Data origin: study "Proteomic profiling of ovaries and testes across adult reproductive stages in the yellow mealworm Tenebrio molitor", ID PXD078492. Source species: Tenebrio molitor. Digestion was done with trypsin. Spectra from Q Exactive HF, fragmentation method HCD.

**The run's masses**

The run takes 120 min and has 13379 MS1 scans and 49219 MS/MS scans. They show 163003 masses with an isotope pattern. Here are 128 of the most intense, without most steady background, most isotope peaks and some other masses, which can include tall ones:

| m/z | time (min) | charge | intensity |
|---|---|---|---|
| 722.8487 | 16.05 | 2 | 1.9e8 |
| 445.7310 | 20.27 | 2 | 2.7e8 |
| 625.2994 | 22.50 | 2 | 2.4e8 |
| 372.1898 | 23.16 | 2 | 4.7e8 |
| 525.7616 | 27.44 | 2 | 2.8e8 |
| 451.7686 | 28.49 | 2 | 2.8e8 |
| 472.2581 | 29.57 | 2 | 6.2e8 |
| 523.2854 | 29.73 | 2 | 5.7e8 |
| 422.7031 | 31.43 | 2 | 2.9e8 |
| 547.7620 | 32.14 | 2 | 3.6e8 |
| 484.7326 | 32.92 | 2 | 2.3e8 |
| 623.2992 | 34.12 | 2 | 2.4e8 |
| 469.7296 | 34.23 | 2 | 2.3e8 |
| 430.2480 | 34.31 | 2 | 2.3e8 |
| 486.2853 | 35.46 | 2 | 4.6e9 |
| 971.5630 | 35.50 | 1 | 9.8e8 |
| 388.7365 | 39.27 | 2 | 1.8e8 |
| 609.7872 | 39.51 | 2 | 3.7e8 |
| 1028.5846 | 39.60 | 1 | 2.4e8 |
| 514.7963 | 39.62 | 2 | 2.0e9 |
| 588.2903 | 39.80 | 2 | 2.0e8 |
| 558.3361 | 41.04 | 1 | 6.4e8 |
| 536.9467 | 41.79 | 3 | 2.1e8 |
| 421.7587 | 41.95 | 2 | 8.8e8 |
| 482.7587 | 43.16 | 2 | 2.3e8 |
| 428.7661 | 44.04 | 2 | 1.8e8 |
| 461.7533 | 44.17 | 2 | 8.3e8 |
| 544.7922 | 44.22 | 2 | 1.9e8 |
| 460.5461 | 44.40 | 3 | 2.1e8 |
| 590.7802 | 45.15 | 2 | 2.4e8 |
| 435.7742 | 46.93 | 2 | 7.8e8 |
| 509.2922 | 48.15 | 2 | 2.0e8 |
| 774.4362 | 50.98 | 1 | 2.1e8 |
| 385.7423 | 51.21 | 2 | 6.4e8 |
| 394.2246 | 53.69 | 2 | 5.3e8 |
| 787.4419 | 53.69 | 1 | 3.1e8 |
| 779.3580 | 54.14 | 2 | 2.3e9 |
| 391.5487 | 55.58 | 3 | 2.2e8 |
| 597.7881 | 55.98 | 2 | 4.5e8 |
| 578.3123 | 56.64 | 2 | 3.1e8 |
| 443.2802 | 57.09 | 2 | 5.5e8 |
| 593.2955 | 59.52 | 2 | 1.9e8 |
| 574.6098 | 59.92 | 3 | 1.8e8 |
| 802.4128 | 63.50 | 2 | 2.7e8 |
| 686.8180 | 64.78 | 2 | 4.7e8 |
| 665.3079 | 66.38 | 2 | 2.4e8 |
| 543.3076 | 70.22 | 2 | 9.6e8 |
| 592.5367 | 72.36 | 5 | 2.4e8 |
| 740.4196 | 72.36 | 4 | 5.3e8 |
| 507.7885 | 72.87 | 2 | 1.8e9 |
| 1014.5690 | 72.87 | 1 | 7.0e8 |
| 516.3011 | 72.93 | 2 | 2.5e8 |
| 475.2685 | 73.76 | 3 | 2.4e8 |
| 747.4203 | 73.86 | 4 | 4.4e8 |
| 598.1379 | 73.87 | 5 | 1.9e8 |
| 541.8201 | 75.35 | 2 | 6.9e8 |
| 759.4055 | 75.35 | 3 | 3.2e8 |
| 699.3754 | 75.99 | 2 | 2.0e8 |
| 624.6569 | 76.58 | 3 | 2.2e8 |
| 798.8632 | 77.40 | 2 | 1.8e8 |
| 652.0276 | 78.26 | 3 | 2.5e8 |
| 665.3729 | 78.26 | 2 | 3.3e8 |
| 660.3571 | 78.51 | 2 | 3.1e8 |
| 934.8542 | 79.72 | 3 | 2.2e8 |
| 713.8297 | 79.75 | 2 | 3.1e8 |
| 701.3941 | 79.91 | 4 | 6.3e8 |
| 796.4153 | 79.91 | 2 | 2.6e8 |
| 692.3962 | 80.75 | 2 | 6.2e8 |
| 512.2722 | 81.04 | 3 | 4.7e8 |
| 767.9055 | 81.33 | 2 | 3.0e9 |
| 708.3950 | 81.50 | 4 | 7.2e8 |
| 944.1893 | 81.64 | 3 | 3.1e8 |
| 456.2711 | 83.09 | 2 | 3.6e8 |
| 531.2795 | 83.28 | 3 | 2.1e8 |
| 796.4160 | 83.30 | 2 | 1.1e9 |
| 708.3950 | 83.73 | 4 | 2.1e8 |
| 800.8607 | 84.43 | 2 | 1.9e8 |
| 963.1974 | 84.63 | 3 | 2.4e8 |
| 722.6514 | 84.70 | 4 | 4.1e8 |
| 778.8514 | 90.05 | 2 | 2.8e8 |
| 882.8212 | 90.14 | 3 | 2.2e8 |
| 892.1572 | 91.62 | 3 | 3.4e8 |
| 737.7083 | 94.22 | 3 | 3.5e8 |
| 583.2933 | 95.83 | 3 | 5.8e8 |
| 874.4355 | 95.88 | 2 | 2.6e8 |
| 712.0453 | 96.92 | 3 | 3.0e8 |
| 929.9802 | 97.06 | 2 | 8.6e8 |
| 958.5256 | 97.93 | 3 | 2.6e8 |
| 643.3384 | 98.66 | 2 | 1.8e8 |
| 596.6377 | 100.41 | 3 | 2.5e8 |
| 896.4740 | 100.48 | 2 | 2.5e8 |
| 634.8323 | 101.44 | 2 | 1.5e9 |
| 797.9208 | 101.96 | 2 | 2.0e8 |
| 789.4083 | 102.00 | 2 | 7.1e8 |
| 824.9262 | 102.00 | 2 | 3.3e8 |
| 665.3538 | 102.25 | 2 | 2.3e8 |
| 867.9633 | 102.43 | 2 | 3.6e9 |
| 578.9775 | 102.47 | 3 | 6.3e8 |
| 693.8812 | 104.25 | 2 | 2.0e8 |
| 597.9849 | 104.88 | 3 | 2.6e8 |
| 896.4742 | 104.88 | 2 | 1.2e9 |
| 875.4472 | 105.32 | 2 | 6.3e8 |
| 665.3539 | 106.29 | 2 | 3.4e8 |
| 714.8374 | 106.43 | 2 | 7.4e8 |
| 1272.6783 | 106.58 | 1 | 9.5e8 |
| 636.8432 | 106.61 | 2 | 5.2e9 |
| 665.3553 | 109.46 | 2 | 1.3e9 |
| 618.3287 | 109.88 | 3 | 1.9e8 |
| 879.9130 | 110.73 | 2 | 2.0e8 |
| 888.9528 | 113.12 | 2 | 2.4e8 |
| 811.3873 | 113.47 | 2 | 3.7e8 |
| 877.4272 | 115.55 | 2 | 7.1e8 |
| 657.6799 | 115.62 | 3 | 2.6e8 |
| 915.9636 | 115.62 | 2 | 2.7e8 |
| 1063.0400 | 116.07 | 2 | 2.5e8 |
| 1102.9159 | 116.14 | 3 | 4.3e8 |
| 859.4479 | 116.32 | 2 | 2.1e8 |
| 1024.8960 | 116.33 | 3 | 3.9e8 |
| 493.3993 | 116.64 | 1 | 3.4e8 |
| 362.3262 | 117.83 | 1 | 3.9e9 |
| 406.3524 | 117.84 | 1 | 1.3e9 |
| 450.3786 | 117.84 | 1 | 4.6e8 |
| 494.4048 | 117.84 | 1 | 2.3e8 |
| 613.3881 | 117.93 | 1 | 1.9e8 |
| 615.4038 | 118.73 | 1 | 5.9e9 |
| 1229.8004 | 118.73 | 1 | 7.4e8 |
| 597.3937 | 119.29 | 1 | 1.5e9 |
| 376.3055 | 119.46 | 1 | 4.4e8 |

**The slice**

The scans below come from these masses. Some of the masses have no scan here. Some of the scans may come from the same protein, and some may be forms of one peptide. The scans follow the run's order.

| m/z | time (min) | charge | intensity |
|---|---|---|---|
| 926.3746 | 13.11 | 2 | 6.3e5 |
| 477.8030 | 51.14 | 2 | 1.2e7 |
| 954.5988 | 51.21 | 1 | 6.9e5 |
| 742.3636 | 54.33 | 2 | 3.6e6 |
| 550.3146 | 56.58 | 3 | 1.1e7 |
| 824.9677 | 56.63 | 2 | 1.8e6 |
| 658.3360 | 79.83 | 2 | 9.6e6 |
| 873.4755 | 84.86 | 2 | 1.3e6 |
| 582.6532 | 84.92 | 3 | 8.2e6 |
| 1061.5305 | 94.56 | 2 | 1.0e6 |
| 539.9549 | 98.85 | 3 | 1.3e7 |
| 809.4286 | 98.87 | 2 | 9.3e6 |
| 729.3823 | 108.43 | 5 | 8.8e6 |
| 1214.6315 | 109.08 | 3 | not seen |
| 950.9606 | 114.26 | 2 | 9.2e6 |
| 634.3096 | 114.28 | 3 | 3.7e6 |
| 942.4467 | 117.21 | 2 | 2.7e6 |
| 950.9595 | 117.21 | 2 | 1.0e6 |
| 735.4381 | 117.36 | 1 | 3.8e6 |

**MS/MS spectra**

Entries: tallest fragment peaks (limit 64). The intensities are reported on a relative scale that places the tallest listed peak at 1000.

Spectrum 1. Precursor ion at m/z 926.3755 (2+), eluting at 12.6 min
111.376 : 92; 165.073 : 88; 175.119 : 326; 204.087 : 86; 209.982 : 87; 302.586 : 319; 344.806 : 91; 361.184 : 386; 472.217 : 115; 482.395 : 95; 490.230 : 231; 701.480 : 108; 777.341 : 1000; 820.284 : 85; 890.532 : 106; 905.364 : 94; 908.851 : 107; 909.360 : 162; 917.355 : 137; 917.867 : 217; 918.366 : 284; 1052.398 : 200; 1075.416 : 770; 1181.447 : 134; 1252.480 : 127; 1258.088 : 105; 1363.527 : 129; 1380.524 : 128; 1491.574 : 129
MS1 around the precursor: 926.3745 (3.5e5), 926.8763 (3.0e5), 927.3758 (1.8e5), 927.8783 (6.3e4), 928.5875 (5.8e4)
Fragment assignments:
* 175.119 = y(1) +R
* 361.184 = y(3) +GE
* 490.230 = y(4) +E
* 777.341 = y(7) +GTE
* 1052.398 = y(9) +C(cam)D
* 1181.447 = y(10) +E
* 1252.480 = y(11) +A
* 472.217 = b(4)
* 1075.416 = b(9)
* 1491.574 = b(13)
* 1363.527 = y(12)-NH3
* 917.867 = prec-NH3^2
* 918.366 = prec-NH3^2 iso1
Candidate: GREEQAEC(cam)DGTEEGER
Match probability: 99%

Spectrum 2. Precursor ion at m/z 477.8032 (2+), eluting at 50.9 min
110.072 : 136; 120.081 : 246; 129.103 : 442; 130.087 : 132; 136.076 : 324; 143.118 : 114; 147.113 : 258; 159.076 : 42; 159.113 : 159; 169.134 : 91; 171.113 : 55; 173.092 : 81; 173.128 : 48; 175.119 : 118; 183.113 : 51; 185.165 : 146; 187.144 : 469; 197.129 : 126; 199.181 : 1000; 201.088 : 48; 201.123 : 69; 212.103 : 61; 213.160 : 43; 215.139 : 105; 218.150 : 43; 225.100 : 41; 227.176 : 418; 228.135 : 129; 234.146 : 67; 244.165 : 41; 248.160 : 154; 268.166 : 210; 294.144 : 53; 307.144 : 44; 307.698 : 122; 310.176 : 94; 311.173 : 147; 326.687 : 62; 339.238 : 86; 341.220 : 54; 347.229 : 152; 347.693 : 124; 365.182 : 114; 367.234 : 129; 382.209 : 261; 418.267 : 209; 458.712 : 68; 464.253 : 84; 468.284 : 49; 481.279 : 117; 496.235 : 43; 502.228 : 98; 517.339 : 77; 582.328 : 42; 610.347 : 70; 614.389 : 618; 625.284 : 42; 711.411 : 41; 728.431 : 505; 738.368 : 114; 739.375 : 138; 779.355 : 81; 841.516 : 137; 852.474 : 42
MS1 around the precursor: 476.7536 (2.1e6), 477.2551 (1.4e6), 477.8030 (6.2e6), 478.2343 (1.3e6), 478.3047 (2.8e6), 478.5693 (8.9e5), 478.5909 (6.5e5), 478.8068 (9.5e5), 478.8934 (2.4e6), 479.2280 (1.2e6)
Fragment assignments:
* 147.113 = y(1) +K
* 248.160 = y(2) +T
* 347.229 = y(3) +V
* 418.267 = y(4) +A
* 517.339 = y(5) +V
* 614.389 = y(6) +P
* 307.698 = y(6)^2
* 728.431 = y(7) +N
* 841.516 = y(8) +L
* 227.176 = b(2) +IL
* 341.220 = b(3) +N
* 129.103 = y(1)-H2O
* 130.087 = y(1)-NH3
* 201.123 = y(4)-NH3^2
* 711.411 = y(7)-NH3
* 199.181 = a(2)
* 143.118 = int VA-CO
* 169.134 = int PV-CO
* 171.113 = int VA
* 197.129 = int PV
* 212.103 = int NP
* 228.135 = int LN
* 268.166 = int PVA
* 311.173 = int NPV
* 367.234 = int PVAV
* 382.209 = int NPVA
* 468.284 = int PVAVT
Candidate: ILNPVAVTK
Match probability: 99%

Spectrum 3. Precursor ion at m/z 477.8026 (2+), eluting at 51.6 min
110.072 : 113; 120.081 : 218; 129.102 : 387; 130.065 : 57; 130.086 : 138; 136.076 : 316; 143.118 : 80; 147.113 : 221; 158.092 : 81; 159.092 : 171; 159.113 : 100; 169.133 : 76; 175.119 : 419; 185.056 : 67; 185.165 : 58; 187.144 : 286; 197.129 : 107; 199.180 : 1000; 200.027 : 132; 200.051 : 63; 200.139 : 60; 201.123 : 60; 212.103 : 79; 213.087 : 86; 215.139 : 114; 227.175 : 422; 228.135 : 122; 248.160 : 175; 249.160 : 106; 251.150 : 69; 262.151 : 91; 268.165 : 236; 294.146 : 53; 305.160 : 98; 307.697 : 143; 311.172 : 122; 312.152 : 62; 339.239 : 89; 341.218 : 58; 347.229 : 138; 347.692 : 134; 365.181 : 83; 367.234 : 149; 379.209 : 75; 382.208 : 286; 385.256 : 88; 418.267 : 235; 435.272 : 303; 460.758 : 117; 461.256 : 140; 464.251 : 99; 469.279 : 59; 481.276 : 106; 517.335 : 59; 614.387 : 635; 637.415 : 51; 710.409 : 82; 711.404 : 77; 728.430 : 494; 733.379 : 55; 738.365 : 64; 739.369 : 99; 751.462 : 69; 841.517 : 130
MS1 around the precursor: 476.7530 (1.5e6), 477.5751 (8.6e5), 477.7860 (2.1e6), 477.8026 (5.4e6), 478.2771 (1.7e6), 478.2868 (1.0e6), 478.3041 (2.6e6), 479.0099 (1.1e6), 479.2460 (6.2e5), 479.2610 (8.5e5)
Same precursor as scan 2. Shared peaks include scan 2's y(2), y(3), y(4), y(5), y(6), y(6)^2, y(7) and y(8).
Fragment assignments:
* 147.113 = y(1) +K
* 248.160 = y(2) +T
* 347.229 = y(3) +V
* 418.267 = y(4) +A
* 517.335 = y(5) +V
* 614.387 = y(6) +P
* 307.697 = y(6)^2
* 728.430 = y(7) +N
* 841.517 = y(8) +L
* 227.175 = b(2) +IL
* 341.218 = b(3) +N
* 129.102 = y(1)-H2O
* 130.086 = y(1)-NH3
* 201.123 = y(4)-NH3^2
* 711.404 = y(7)-NH3
* 199.180 = a(2)
* 169.133 = int PV-CO
* 197.129 = int PV
* 200.139 = int LN-CO
* 212.103 = int NP
* 228.135 = int LN
* 268.165 = int PVA
* 311.172 = int NPV
* 367.234 = int PVAV
* 382.208 = int NPVA
Candidate: ILNPVAVTK
Match probability: 99%

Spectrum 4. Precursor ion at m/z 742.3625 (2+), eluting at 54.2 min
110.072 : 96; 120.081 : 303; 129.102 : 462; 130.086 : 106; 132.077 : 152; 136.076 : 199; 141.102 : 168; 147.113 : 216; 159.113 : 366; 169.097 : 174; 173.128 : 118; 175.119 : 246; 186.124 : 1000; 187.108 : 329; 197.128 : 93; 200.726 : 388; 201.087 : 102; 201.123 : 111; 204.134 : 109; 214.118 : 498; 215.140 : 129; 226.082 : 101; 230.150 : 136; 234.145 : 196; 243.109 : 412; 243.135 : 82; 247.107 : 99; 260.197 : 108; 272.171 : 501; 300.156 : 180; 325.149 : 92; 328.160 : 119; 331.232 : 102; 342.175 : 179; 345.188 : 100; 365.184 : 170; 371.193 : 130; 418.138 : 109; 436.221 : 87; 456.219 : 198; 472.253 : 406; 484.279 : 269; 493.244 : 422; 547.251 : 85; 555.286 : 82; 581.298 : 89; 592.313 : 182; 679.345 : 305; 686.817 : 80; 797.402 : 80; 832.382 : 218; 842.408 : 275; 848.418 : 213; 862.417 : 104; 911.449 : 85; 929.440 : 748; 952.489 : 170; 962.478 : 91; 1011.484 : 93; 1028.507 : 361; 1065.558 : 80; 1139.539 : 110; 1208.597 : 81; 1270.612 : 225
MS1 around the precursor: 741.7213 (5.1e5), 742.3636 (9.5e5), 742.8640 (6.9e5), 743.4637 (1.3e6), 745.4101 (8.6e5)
Fragment assignments:
* 147.113 = y(1) +K
* 234.145 = y(2) +S
* 365.184 = y(3) +M
* 436.221 = y(4) +A
* 493.244 = y(5) +G
* 592.313 = y(6) +V
* 679.345 = y(7) +S
* 842.408 = y(8) +Y
* 929.440 = y(9) +S
* 1028.507 = y(10) +V
* 1270.612 = y(12) +NQ
* 214.118 = b(2) +NV
* 328.160 = b(3) +N
* 456.219 = b(4) +Q
* 555.286 = b(5) +V
* 129.102 = y(1)-H2O
* 130.086 = y(1)-NH3
* 1011.484 = y(10)-NH3
* 1139.539 = y(11)-NH3
* 186.124 = a(2)
* 159.113 = int VS-CO
* 169.097 = int VS-H2O
* 187.108 = int VS
* 243.109 = int NQ
* 342.175 = int VNQ
* 136.076 = Imm-Y
Candidate: NVNQVSYSVGAMSK
Match probability: 99%

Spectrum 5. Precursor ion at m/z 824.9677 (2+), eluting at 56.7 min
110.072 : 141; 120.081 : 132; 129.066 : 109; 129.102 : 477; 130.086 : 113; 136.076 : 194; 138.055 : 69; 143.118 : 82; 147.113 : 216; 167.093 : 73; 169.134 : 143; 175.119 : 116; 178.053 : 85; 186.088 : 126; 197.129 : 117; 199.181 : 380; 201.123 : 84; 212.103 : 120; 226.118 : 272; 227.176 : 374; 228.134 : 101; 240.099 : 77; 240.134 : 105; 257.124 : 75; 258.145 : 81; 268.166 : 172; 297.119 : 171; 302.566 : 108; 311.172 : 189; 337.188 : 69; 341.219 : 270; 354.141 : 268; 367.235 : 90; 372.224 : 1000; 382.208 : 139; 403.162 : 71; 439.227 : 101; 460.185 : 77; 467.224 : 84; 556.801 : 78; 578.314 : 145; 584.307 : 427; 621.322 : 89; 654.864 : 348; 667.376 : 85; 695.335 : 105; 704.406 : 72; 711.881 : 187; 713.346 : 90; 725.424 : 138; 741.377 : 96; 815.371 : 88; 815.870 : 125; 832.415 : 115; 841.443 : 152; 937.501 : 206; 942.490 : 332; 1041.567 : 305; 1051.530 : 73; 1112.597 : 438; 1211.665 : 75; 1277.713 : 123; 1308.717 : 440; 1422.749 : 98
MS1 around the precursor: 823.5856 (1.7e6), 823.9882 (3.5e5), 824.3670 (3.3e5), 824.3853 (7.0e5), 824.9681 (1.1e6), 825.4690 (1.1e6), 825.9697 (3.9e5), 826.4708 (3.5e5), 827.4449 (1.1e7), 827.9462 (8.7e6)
Relative to scan 2, the neutral mass is about 694.33 Da heavier. The peaks in common include that scan's b(2), b(3) and y(1). Moved by the same mass: that scan's y(2) to 942.490 (y(8) here), y(3) to 1041.567 (y(9) here), y(4) to 1112.597 (y(10) here), y(5) to 1211.665 (y(11) here), y(6) to 1308.717 (y(12) here).
Fragment assignments:
* 147.113 = y(1) +K
* 372.224 = y(3) +PQ
* 584.307 = y(5) +PD
* 713.346 = y(6) +E
* 841.443 = y(7) +K
* 942.490 = y(8) +T
* 1041.567 = y(9) +V
* 1112.597 = y(10) +A
* 556.801 = y(10)^2
* 1211.665 = y(11) +V
* 1308.717 = y(12) +P
* 654.864 = y(12)^2
* 1422.749 = y(13) +N
* 711.881 = y(13)^2
* 227.176 = b(2) +IL
* 341.219 = b(3) +N
* 1277.713 = b(12)
* 129.102 = y(1)-H2O
* 130.086 = y(1)-NH3
* 258.145 = y(2)-NH3
* 695.335 = y(6)-H2O
* 199.181 = a(2)
* 169.134 = int PV-CO
* 197.129 = int PV
* 201.123 = int VT
* 212.103 = int NP
* 226.118 = int PQ
* 228.134 = int LN
* 268.166 = int PVA
* 311.172 = int NPV
* 367.235 = int PVAV
* 382.208 = int NPVA
Candidate: ILNPVAVTKEPDPQK
Match probability: 99%

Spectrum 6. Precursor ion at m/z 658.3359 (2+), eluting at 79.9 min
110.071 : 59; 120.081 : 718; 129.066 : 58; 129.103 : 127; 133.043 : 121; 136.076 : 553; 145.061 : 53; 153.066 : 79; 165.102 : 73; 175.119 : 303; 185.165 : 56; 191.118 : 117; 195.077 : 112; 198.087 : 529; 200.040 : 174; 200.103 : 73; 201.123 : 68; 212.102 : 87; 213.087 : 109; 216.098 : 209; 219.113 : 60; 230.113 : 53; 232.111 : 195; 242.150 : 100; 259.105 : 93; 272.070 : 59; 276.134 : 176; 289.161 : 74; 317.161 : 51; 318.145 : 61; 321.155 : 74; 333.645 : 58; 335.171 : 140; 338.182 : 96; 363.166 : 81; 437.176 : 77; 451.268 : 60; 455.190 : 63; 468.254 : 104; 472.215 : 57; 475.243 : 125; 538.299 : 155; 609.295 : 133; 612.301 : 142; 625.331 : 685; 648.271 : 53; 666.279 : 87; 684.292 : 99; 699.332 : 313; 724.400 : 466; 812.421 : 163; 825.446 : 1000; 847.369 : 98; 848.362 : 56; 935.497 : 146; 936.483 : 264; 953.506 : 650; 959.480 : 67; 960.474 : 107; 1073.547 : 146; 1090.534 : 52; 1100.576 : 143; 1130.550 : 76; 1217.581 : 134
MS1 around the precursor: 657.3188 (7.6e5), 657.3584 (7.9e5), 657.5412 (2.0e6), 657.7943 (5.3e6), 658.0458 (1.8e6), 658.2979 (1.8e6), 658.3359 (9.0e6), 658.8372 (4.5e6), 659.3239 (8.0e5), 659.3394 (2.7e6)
Fragment assignments:
* 175.119 = y(1) +R
* 338.182 = y(2) +Y
* 451.268 = y(3) +L
* 538.299 = y(4) +S
* 625.331 = y(5) +S
* 724.400 = y(6) +V
* 825.446 = y(7) +T
* 953.506 = y(8) +Q
* 1100.576 = y(9) +F
* 145.061 = b(2) +GS
* 216.098 = b(3) +A
* 363.166 = b(4) +F
* 321.155 = y(2)-NH3
* 935.497 = y(8)-H2O
* 936.483 = y(8)-NH3
* 468.254 = y(8)-H2O^2
* 198.087 = b(3)-H2O
* 960.474 = b(10)-H2O
* 335.171 = a(4)
* 191.118 = int AF-CO
* 201.123 = int TV
* 212.102 = int QT-H2O
* 219.113 = int AF
* 230.113 = int QT
* 276.134 = int FQ
* 120.081 = Imm-F
* 136.076 = Imm-Y
Candidate: GSAFQTVSSLYR
Match probability: 99%

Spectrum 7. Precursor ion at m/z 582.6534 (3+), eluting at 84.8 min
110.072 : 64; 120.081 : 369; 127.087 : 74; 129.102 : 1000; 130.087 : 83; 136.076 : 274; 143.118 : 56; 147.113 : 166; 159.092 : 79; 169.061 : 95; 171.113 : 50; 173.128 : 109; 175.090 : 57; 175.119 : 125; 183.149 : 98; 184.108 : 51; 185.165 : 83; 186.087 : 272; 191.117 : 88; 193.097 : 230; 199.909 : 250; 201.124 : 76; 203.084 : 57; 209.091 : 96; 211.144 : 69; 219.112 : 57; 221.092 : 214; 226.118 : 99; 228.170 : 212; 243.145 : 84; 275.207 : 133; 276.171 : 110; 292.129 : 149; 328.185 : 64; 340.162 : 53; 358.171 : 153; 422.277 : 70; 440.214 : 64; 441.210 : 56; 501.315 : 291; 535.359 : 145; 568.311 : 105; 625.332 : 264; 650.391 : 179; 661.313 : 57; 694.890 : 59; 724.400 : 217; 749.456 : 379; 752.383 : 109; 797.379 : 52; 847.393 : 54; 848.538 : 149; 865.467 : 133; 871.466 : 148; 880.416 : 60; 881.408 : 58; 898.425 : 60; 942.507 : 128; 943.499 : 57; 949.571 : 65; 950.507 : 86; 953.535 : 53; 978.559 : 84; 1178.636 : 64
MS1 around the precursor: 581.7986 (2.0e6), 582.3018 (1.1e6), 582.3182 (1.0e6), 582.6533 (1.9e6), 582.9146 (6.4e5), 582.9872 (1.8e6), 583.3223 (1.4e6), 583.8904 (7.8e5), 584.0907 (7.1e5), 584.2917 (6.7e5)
Fragment assignments:
* 147.113 = y(1) +K
* 275.207 = y(2) +K
* 422.277 = y(3) +F
* 535.359 = y(4) +L
* 650.391 = y(5) +D
* 749.456 = y(6) +V
* 949.571 = y(8) +TV
* 1178.636 = y(10) +ND
* 694.890 = y(12)^2 +PL
* 243.145 = b(2) +NK
* 358.171 = b(3) +D
* 568.311 = b(5) +PL
* 797.379 = b(7) +ND
* 898.425 = b(8) +T
* 129.102 = y(1)-H2O
* 130.087 = y(1)-NH3
* 226.118 = b(2)-NH3
* 340.162 = b(3)-H2O
* 219.112 = b(4)-H2O^2
* 880.416 = b(8)-H2O
* 881.408 = b(8)-NH3
* 328.185 = int VDL
* 440.214 = int DPLN
* 120.081 = Imm-F
Candidate: NKDPLNDTVVDLFKK
Match probability: 99%
Probable co-eluting peptide: GYAFVTFTTR [z=2] - y(1) 175.119, b(2) 221.092, b(3) 292.129, y(5) 625.332, y(6) 724.400, y(7) 871.466, y(8) 942.507

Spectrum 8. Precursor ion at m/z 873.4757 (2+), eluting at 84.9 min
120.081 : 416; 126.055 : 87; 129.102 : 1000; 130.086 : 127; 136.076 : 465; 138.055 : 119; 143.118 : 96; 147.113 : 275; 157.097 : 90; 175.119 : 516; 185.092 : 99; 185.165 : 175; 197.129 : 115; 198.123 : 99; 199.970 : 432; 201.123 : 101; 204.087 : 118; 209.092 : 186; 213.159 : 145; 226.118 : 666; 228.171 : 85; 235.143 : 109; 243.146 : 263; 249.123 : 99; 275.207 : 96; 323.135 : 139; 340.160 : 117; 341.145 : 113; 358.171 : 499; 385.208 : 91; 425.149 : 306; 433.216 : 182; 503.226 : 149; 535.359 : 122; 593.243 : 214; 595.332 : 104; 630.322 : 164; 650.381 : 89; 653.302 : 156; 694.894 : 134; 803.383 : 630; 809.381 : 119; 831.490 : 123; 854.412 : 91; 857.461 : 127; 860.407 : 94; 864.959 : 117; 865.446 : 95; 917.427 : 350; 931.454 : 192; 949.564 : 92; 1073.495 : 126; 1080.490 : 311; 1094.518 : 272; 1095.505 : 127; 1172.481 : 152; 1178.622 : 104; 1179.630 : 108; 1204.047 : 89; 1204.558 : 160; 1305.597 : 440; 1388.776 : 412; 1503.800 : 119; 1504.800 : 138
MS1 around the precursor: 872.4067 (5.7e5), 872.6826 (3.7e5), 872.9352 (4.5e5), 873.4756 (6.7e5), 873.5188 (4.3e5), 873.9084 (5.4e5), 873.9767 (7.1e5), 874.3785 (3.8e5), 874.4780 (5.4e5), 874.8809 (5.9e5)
The same neutral mass as scan 7, in a different charge state and at about the same time. Recurring here: scan 7's b(3), y(1), y(2), y(4), y(5), y(8), y(10) and y(12)^2.
Fragment assignments:
* 147.113 = y(1) +K
* 275.207 = y(2) +K
* 535.359 = y(4) +LF
* 650.381 = y(5) +D
* 949.564 = y(8) +TVV
* 1178.622 = y(10) +ND
* 1388.776 = y(12) +PL
* 694.894 = y(12)^2
* 1503.800 = y(13) +D
* 243.146 = b(2) +NK
* 358.171 = b(3) +D
* 129.102 = y(1)-H2O
* 130.086 = y(1)-NH3
* 831.490 = y(7)-NH3
* 226.118 = b(2)-NH3
* 340.160 = b(3)-H2O
* 341.145 = b(3)-NH3
* 864.959 = prec-NH3^2
* 120.081 = Imm-F
* 1179.630 = y(10) iso1
* 1504.800 = y(13) iso1
Candidate: NKDPLNDTVVDLFKK
Match probability: 99%

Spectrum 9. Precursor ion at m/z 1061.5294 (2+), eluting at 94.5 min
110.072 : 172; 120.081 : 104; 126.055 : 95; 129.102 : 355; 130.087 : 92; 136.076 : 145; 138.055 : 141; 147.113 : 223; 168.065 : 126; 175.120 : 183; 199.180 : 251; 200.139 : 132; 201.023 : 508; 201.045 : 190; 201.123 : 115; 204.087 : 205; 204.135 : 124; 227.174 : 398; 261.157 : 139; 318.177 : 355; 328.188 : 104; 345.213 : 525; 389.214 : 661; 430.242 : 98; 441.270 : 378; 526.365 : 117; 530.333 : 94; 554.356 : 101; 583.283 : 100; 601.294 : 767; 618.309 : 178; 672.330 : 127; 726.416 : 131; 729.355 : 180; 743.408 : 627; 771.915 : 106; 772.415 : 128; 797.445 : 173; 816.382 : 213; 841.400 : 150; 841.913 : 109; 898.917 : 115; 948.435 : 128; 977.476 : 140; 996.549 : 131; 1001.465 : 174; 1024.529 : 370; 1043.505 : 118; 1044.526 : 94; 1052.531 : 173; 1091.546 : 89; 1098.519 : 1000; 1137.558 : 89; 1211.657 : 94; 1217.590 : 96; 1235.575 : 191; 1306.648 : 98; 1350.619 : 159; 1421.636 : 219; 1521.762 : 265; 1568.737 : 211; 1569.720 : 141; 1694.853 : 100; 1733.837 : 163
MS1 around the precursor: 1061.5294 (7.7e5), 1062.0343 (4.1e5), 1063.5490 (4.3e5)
Fragment assignments:
* 147.113 = y(1) +K
* 204.135 = y(2) +G
* 261.157 = y(3) +G
* 318.177 = y(4) +G
* 389.214 = y(5) +A
* 601.294 = y(7) +PD
* 672.330 = y(8) +A
* 729.355 = y(9) +G
* 816.382 = y(10) +S
* 1001.465 = y(12) +GQ
* 1098.519 = y(13) +P
* 1235.575 = y(14) +H
* 1350.619 = y(15) +D
* 1421.636 = y(16) +A
* 841.400 = y(18)^2 +IF
* 898.917 = y(19)^2 +D
* 948.435 = y(20)^2 +V
* 227.174 = b(2) +LL
* 441.270 = b(4) +VD
* 554.356 = b(5) +I
* 1521.762 = b(15)
* 1733.837 = b(17) +PD
* 129.102 = y(1)-H2O
* 130.087 = y(1)-NH3
* 583.283 = y(7)-H2O
* 199.180 = a(2)
* 1052.531 = prec-H2O^2
* 328.188 = int LVD
* 110.072 = Imm-H
* 120.081 = Imm-F
Candidate: LLVDIFADHPGQSGAPDAGGGK
Match probability: 99%

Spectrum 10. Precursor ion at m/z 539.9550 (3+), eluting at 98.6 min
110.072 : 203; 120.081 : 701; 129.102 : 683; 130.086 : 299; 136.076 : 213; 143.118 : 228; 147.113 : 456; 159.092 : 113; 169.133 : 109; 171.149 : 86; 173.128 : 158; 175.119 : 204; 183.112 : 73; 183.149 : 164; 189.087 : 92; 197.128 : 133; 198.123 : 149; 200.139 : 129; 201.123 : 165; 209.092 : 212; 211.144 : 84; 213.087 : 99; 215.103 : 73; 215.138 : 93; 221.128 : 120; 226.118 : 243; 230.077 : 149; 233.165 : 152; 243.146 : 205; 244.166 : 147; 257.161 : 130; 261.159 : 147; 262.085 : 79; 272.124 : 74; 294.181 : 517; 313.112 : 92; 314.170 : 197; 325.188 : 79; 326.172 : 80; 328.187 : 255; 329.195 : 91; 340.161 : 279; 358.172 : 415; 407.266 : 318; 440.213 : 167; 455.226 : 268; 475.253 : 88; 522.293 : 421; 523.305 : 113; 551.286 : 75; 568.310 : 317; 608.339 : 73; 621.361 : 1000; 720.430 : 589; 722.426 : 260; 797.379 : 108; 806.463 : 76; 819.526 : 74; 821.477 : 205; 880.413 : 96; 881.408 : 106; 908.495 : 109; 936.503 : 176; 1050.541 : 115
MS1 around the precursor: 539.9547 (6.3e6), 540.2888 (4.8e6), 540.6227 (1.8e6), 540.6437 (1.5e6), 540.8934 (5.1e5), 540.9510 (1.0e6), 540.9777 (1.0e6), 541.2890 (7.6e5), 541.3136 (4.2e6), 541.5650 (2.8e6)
Compared with scan 8, the neutral mass is about 128.09 Da lighter. Shared peaks include scan 8's b(2), b(3) and y(1). Shifted by that mass: that scan's y(4) to 407.266 (y(3) here), y(5) to 522.293 (y(4) here), y(8) to 821.477 (y(7) here), y(10) to 1050.541 (y(9) here).
Fragment assignments:
* 147.113 = y(1) +K
* 294.181 = y(2) +F
* 407.266 = y(3) +L
* 522.293 = y(4) +D
* 621.361 = y(5) +V
* 720.430 = y(6) +V
* 821.477 = y(7) +T
* 936.503 = y(8) +D
* 1050.541 = y(9) +N
* 243.146 = b(2) +NK
* 358.172 = b(3) +D
* 455.226 = b(4) +P
* 568.310 = b(5) +L
* 797.379 = b(7) +ND
* 129.102 = y(1)-H2O
* 130.086 = y(1)-NH3
* 226.118 = b(2)-NH3
* 340.161 = b(3)-H2O
* 551.286 = b(5)-NH3
* 880.413 = b(8)-H2O
* 881.408 = b(8)-NH3
* 173.128 = int TV-CO
* 183.112 = int TV-H2O
* 183.149 = int PL-CO
* 201.123 = int TV
* 211.144 = int PL
* 213.087 = int DP
* 215.103 = int VD
* 230.077 = int ND
* 233.165 = int LF-CO
* 261.159 = int LF
* 314.170 = int VVD
* 325.188 = int PLN
* 326.172 = int DPL
* 328.187 = int VDL
* 440.213 = int DPLN
* 475.253 = int VDLF
* 120.081 = Imm-F
Candidate: NKDPLNDTVVDLFK
Match probability: 99%

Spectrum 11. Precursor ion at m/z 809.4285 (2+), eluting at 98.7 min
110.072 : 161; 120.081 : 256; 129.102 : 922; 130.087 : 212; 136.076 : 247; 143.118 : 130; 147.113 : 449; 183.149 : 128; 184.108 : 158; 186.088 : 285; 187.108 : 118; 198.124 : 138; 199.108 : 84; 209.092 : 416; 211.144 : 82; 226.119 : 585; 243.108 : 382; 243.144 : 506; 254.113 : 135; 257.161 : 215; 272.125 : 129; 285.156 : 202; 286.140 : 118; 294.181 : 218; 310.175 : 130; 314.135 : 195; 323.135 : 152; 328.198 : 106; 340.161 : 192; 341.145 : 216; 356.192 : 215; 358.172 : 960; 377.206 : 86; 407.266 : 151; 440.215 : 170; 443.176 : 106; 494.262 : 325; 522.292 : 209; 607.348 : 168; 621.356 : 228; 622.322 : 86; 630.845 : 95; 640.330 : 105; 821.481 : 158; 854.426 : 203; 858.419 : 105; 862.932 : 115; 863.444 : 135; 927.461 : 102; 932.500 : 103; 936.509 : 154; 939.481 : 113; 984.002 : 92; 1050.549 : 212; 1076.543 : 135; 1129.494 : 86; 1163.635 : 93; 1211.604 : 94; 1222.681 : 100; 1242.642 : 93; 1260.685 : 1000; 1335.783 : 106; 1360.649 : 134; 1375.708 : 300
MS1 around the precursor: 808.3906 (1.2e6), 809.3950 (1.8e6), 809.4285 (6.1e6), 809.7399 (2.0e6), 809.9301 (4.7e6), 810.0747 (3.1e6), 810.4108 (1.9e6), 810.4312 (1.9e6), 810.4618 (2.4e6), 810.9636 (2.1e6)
Same neutral mass as scan 10, at another charge and at about the same time. Shared peaks include that scan's y(1), y(2), y(3), y(4), y(5), y(7), y(8) and y(9).
Fragment assignments:
* 147.113 = y(1) +K
* 294.181 = y(2) +F
* 407.266 = y(3) +L
* 522.292 = y(4) +D
* 621.356 = y(5) +V
* 821.481 = y(7) +TV
* 936.509 = y(8) +D
* 1050.549 = y(9) +N
* 1163.635 = y(10) +L
* 1260.685 = y(11) +P
* 630.845 = y(11)^2
* 1375.708 = y(12) +D
* 243.144 = b(2) +NK
* 358.172 = b(3) +D
* 129.102 = y(1)-H2O
* 130.087 = y(1)-NH3
* 226.119 = b(2)-NH3
* 340.161 = b(3)-H2O
* 341.145 = b(3)-NH3
* 183.149 = int PL-CO
* 211.144 = int PL
* 440.215 = int DPLN
* 640.330 = int PLNDTV
* 120.081 = Imm-F
Candidate: NKDPLNDTVVDLFK
Match probability: 99%

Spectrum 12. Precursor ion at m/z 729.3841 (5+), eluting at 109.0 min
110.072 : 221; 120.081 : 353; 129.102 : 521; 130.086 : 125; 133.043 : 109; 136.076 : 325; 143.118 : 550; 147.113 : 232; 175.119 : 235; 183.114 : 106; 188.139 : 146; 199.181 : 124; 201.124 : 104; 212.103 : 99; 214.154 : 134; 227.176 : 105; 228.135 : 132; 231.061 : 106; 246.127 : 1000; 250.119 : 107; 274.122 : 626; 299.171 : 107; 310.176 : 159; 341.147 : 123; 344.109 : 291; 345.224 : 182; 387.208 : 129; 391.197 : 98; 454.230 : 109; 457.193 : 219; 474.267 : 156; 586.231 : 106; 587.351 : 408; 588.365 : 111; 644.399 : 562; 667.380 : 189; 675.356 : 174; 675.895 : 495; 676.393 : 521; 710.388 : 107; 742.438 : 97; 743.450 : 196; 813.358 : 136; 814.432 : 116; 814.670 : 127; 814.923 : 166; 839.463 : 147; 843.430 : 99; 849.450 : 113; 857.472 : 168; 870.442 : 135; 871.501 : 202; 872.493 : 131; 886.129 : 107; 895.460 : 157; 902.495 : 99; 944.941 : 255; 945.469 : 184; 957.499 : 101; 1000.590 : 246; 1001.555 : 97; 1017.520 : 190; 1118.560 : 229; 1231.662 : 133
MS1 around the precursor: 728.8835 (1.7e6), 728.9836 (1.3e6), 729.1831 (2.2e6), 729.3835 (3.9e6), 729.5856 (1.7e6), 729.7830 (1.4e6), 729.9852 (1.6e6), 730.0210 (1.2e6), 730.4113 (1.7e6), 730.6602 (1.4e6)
Fragment assignments:
* 175.119 = y(1) +R
* 345.224 = y(3) +GI
* 474.267 = y(4) +E
* 587.351 = y(5) +L
* 743.450 = y(7) +GV
* 857.472 = y(8) +N
* 1017.520 = y(9) +C(cam)
* 1118.560 = y(10) +T
* 1231.662 = y(11) +L
* 274.122 = b(2) +C(cam)I
* 387.208 = b(3) +I
* 675.356 = b(12)^2
* 839.463 = y(8)-H2O
* 133.043 = a(1)
* 246.127 = a(2)
* 341.147 = int PNE
* 454.230 = int IPNE
* 710.388 = int PNELKQ
* 110.072 = Imm-H
Candidate: C(cam)IIPNELKQPGVIDSHLVMHQLTC(cam)NGVLEGIR picked at isotope +2
Match probability: 90%

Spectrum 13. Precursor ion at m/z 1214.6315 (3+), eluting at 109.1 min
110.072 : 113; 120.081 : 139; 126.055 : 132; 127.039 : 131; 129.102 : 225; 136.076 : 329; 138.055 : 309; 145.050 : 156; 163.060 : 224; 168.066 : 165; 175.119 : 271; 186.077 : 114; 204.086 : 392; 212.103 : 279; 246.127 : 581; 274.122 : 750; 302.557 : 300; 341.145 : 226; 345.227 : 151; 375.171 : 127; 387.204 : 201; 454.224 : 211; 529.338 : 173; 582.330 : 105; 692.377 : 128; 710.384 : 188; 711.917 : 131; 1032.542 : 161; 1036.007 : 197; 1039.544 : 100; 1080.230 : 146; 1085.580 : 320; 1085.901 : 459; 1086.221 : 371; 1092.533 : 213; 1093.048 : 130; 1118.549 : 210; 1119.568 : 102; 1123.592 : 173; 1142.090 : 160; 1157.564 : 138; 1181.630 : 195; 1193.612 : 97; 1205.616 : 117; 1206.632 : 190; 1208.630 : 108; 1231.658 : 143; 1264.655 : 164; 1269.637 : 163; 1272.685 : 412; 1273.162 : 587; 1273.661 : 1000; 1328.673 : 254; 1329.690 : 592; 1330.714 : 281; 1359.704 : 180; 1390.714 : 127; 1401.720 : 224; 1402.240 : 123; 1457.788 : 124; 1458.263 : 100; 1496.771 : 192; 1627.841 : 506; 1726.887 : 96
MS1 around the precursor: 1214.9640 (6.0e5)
Fragment assignments:
* 175.119 = y(1) +R
* 345.227 = y(3) +GI
* 1118.549 = y(10)
* 1231.658 = y(11) +L
* 1359.704 = y(12) +Q
* 1496.771 = y(13) +H
* 1726.887 = y(15) +VM
* 1032.542 = y(18)^2 +SHL
* 1273.162 = y(23)^2
* 1457.788 = y(26)^2 +LKQ
* 1627.841 = y(29)^2 +PNE
* 274.122 = b(2) +C(cam)I
* 387.204 = b(3) +I
* 1193.612 = b(10)
* 1205.616 = b(21)^2
* 1264.655 = y(23)-NH3^2
* 1328.673 = y(24)-NH3^2
* 246.127 = a(2)
* 1208.630 = prec-NH3^3
* 341.145 = int PNE
* 375.171 = int LTC(cam)
* 710.384 = int PNELKQ
* 110.072 = Imm-H
* 1273.661 = y(23)^2 iso1
Candidate: C(cam)IIPNELKQPGVIDSHLVMHQLTC(cam)NGVLEGIR picked at isotope +1
Match probability: 90%

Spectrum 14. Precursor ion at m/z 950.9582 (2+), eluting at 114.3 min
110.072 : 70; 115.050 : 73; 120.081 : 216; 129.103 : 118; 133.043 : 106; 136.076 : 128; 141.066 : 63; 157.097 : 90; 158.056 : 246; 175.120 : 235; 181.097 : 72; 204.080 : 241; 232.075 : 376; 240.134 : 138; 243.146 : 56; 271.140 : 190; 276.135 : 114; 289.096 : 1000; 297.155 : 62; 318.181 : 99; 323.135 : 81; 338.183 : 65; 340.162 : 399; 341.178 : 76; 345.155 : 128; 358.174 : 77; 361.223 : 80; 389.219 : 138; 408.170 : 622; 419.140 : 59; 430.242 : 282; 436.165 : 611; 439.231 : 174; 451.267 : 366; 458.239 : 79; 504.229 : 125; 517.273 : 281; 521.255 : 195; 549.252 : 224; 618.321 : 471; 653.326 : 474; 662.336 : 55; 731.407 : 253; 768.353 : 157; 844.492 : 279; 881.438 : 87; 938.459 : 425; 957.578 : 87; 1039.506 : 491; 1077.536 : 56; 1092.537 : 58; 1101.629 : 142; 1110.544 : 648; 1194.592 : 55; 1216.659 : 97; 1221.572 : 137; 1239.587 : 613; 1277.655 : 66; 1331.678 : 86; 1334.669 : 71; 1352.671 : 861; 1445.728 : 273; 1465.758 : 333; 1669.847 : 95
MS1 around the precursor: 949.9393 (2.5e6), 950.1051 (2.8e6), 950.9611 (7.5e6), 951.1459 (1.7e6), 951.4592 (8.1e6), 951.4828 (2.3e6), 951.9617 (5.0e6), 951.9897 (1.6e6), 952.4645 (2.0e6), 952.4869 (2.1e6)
Fragment assignments:
* 175.120 = y(1) +R
* 338.183 = y(2) +Y
* 451.267 = y(3) +L
* 653.326 = y(5) +SD
* 768.353 = y(6) +D
* 881.438 = y(7) +L
* 938.459 = y(8) +G
* 1039.506 = y(9) +T
* 1110.544 = y(10) +A
* 1239.587 = y(11) +E
* 1352.671 = y(12) +L
* 1465.758 = y(13) +I
* 1669.847 = y(15) +GF
* 232.075 = b(2) +C(cam)A
* 289.096 = b(3) +G
* 436.165 = b(4) +F
* 549.252 = b(5) +I
* 662.336 = b(6) +L
* 1092.537 = y(10)-H2O
* 1221.572 = y(11)-H2O
* 1334.669 = y(12)-H2O
* 133.043 = a(1)
* 204.080 = a(2)
* 408.170 = a(4)
* 521.255 = a(5)
* 276.135 = int AGF
* 318.181 = int GFI
* 389.219 = int AGFI
* 120.081 = Imm-F
* 136.076 = Imm-Y
Candidate: C(cam)AGFILEATGLDSDLYR
Match probability: 99%

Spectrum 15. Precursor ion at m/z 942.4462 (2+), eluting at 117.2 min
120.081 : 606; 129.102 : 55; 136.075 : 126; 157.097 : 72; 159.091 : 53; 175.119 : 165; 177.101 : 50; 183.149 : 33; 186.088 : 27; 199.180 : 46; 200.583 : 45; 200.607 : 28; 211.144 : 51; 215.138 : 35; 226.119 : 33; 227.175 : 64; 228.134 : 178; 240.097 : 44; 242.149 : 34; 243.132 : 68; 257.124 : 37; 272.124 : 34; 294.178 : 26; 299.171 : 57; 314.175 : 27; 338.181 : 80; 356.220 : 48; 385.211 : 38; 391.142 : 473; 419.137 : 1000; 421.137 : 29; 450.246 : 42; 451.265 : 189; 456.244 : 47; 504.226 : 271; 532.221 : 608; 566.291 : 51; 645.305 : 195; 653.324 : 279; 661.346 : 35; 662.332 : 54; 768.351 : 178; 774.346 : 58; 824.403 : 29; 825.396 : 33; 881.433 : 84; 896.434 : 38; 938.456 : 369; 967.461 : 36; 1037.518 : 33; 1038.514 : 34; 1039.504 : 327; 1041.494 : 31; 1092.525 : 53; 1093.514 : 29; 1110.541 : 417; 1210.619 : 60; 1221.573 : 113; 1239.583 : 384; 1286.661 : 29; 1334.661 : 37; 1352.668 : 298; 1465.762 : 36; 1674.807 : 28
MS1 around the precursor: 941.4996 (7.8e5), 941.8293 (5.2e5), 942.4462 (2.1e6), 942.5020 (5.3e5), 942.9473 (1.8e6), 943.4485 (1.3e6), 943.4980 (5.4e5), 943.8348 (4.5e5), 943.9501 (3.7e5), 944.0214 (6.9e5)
Against scan 14, the neutral mass is about 17.02 Da lighter. The peaks in common include scan 14's y(6), y(7), y(8), y(9), y(10), y(11), y(12) and y(13). Shifted by that mass: that scan's b(4) to 419.137, b(5) to 532.221, b(6) to 645.305.
Fragment assignments:
* 175.119 = y(1) +R
* 338.181 = y(2) +Y
* 451.265 = y(3) +L
* 566.291 = y(4) +D
* 653.324 = y(5) +S
* 768.351 = y(6) +D
* 881.433 = y(7) +L
* 938.456 = y(8) +G
* 1039.504 = y(9) +T
* 1110.541 = y(10) +A
* 1239.583 = y(11) +E
* 1352.668 = y(12) +L
* 1465.762 = y(13) +I
* 419.137 = b(4)
* 532.221 = b(5) +I
* 645.305 = b(6) +L
* 774.346 = b(7) +E
* 1092.525 = y(10)-H2O
* 1093.514 = y(10)-NH3
* 1221.573 = y(11)-H2O
* 1334.661 = y(12)-H2O
* 391.142 = a(4)
* 504.226 = a(5)
* 199.180 = int IL-CO
* 215.138 = int LE-CO
* 227.175 = int IL
* 243.132 = int LE
* 120.081 = Imm-F
* 136.075 = Imm-Y
Candidate: C(pyrocam)AGFILEATGLDSDLYR
Match probability: 70%

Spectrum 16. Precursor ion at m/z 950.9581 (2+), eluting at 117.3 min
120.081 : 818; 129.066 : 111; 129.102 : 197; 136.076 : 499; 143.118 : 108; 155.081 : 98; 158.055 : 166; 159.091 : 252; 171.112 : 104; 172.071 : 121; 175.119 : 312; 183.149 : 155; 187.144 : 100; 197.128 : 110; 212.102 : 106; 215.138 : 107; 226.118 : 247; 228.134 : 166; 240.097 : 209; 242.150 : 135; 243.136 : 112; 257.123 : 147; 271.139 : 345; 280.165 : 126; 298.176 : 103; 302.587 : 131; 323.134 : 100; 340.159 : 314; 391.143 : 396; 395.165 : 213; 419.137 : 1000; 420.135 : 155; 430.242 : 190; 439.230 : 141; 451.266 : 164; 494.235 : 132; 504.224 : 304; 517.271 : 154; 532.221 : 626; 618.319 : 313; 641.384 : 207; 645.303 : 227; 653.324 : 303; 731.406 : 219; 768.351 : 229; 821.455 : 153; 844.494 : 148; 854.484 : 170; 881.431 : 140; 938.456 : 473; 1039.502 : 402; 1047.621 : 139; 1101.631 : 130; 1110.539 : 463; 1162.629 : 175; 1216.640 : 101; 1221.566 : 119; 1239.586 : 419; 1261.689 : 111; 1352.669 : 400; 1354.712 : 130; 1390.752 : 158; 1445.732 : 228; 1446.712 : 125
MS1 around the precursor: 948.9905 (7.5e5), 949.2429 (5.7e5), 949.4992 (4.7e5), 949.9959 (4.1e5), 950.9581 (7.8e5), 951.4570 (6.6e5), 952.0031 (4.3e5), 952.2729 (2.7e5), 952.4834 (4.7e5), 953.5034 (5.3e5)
Same precursor as scan 14, but 3 min later. Shared peaks include scan 14's y(5), y(6), y(7), y(8), y(9), y(10), y(11) and y(12).
Fragment assignments:
* 175.119 = y(1) +R
* 451.266 = y(3) +LY
* 653.324 = y(5) +SD
* 768.351 = y(6) +D
* 881.431 = y(7) +L
* 938.456 = y(8) +G
* 1039.502 = y(9) +T
* 1110.539 = y(10) +A
* 1239.586 = y(11) +E
* 1352.669 = y(12) +L
* 1221.566 = y(11)-H2O
* 120.081 = Imm-F
* 136.076 = Imm-Y
Candidate: C(cam)AGFILEATGLDSDLYR
Match probability: 99%

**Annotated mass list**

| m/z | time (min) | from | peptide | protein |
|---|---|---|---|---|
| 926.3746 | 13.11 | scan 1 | GREEQAEC(cam)DGTEEGER | Myosin heavy chain, muscle (A0A8J6HQ90) |
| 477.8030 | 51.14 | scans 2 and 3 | ILNPVAVTK | Myosin heavy chain, muscle (A0A8J6HQ90) |
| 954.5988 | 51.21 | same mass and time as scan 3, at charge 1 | ILNPVAVTK | Myosin heavy chain, muscle (A0A8J6HQ90) |
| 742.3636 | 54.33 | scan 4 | NVNQVSYSVGAMSK | Myosin heavy chain, muscle (A0A8J6HQ90) |
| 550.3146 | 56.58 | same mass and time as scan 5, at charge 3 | ILNPVAVTKEPDPQK | Myosin heavy chain, muscle (A0A8J6HQ90) |
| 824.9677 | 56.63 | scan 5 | ILNPVAVTKEPDPQK | Myosin heavy chain, muscle (A0A8J6HQ90) |
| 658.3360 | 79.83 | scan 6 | GSAFQTVSSLYR | Myosin heavy chain, muscle (A0A8J6HQ90) |
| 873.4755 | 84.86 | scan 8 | NKDPLNDTVVDLFKK | Myosin heavy chain, muscle (A0A8J6HQ90) |
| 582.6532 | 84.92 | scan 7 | NKDPLNDTVVDLFKK | Myosin heavy chain, muscle (A0A8J6HQ90) |
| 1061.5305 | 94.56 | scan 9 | LLVDIFADHPGQSGAPDAGGGK | Myosin heavy chain, muscle (A0A8J6HQ90) |
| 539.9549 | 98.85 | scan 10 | NKDPLNDTVVDLFK | Myosin heavy chain, muscle (A0A8J6HQ90) |
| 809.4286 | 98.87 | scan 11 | NKDPLNDTVVDLFK | Myosin heavy chain, muscle (A0A8J6HQ90) |
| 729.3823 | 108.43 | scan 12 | C(cam)IIPNELKQPGVIDSHLVMHQLTC(cam)NGVLEGIR picked at isotope +2 | Myosin heavy chain, muscle (A0A8J6HQ90) |
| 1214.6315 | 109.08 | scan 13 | C(cam)IIPNELKQPGVIDSHLVMHQLTC(cam)NGVLEGIR picked at isotope +1 | Myosin heavy chain, muscle (A0A8J6HQ90) |
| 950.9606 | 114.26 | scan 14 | C(cam)AGFILEATGLDSDLYR | Myosin heavy chain, muscle (A0A8J6HQ90) |
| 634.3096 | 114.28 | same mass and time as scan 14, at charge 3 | C(cam)AGFILEATGLDSDLYR | Myosin heavy chain, muscle (A0A8J6HQ90) |
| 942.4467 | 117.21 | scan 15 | C(pyrocam)AGFILEATGLDSDLYR (uncertain) | Myosin heavy chain, muscle (A0A8J6HQ90), if the peptide is right |
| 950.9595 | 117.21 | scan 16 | C(cam)AGFILEATGLDSDLYR | Myosin heavy chain, muscle (A0A8J6HQ90) |
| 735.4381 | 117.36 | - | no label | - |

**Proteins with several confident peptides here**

- Scans 1, 2, 3, 4, 5, 6, 7, 8, 9, 10, 11, 12, 13, 14 and 16: 10 peptides of Myosin heavy chain, muscle (GEV33_005107, A0A8J6HQ90). These scans cover residues 505-520, 553-566, 906-920, 925-946, 953-964, 984-1015 and 1084-1115 of its 2370 residues. Scan 15 may belong here too.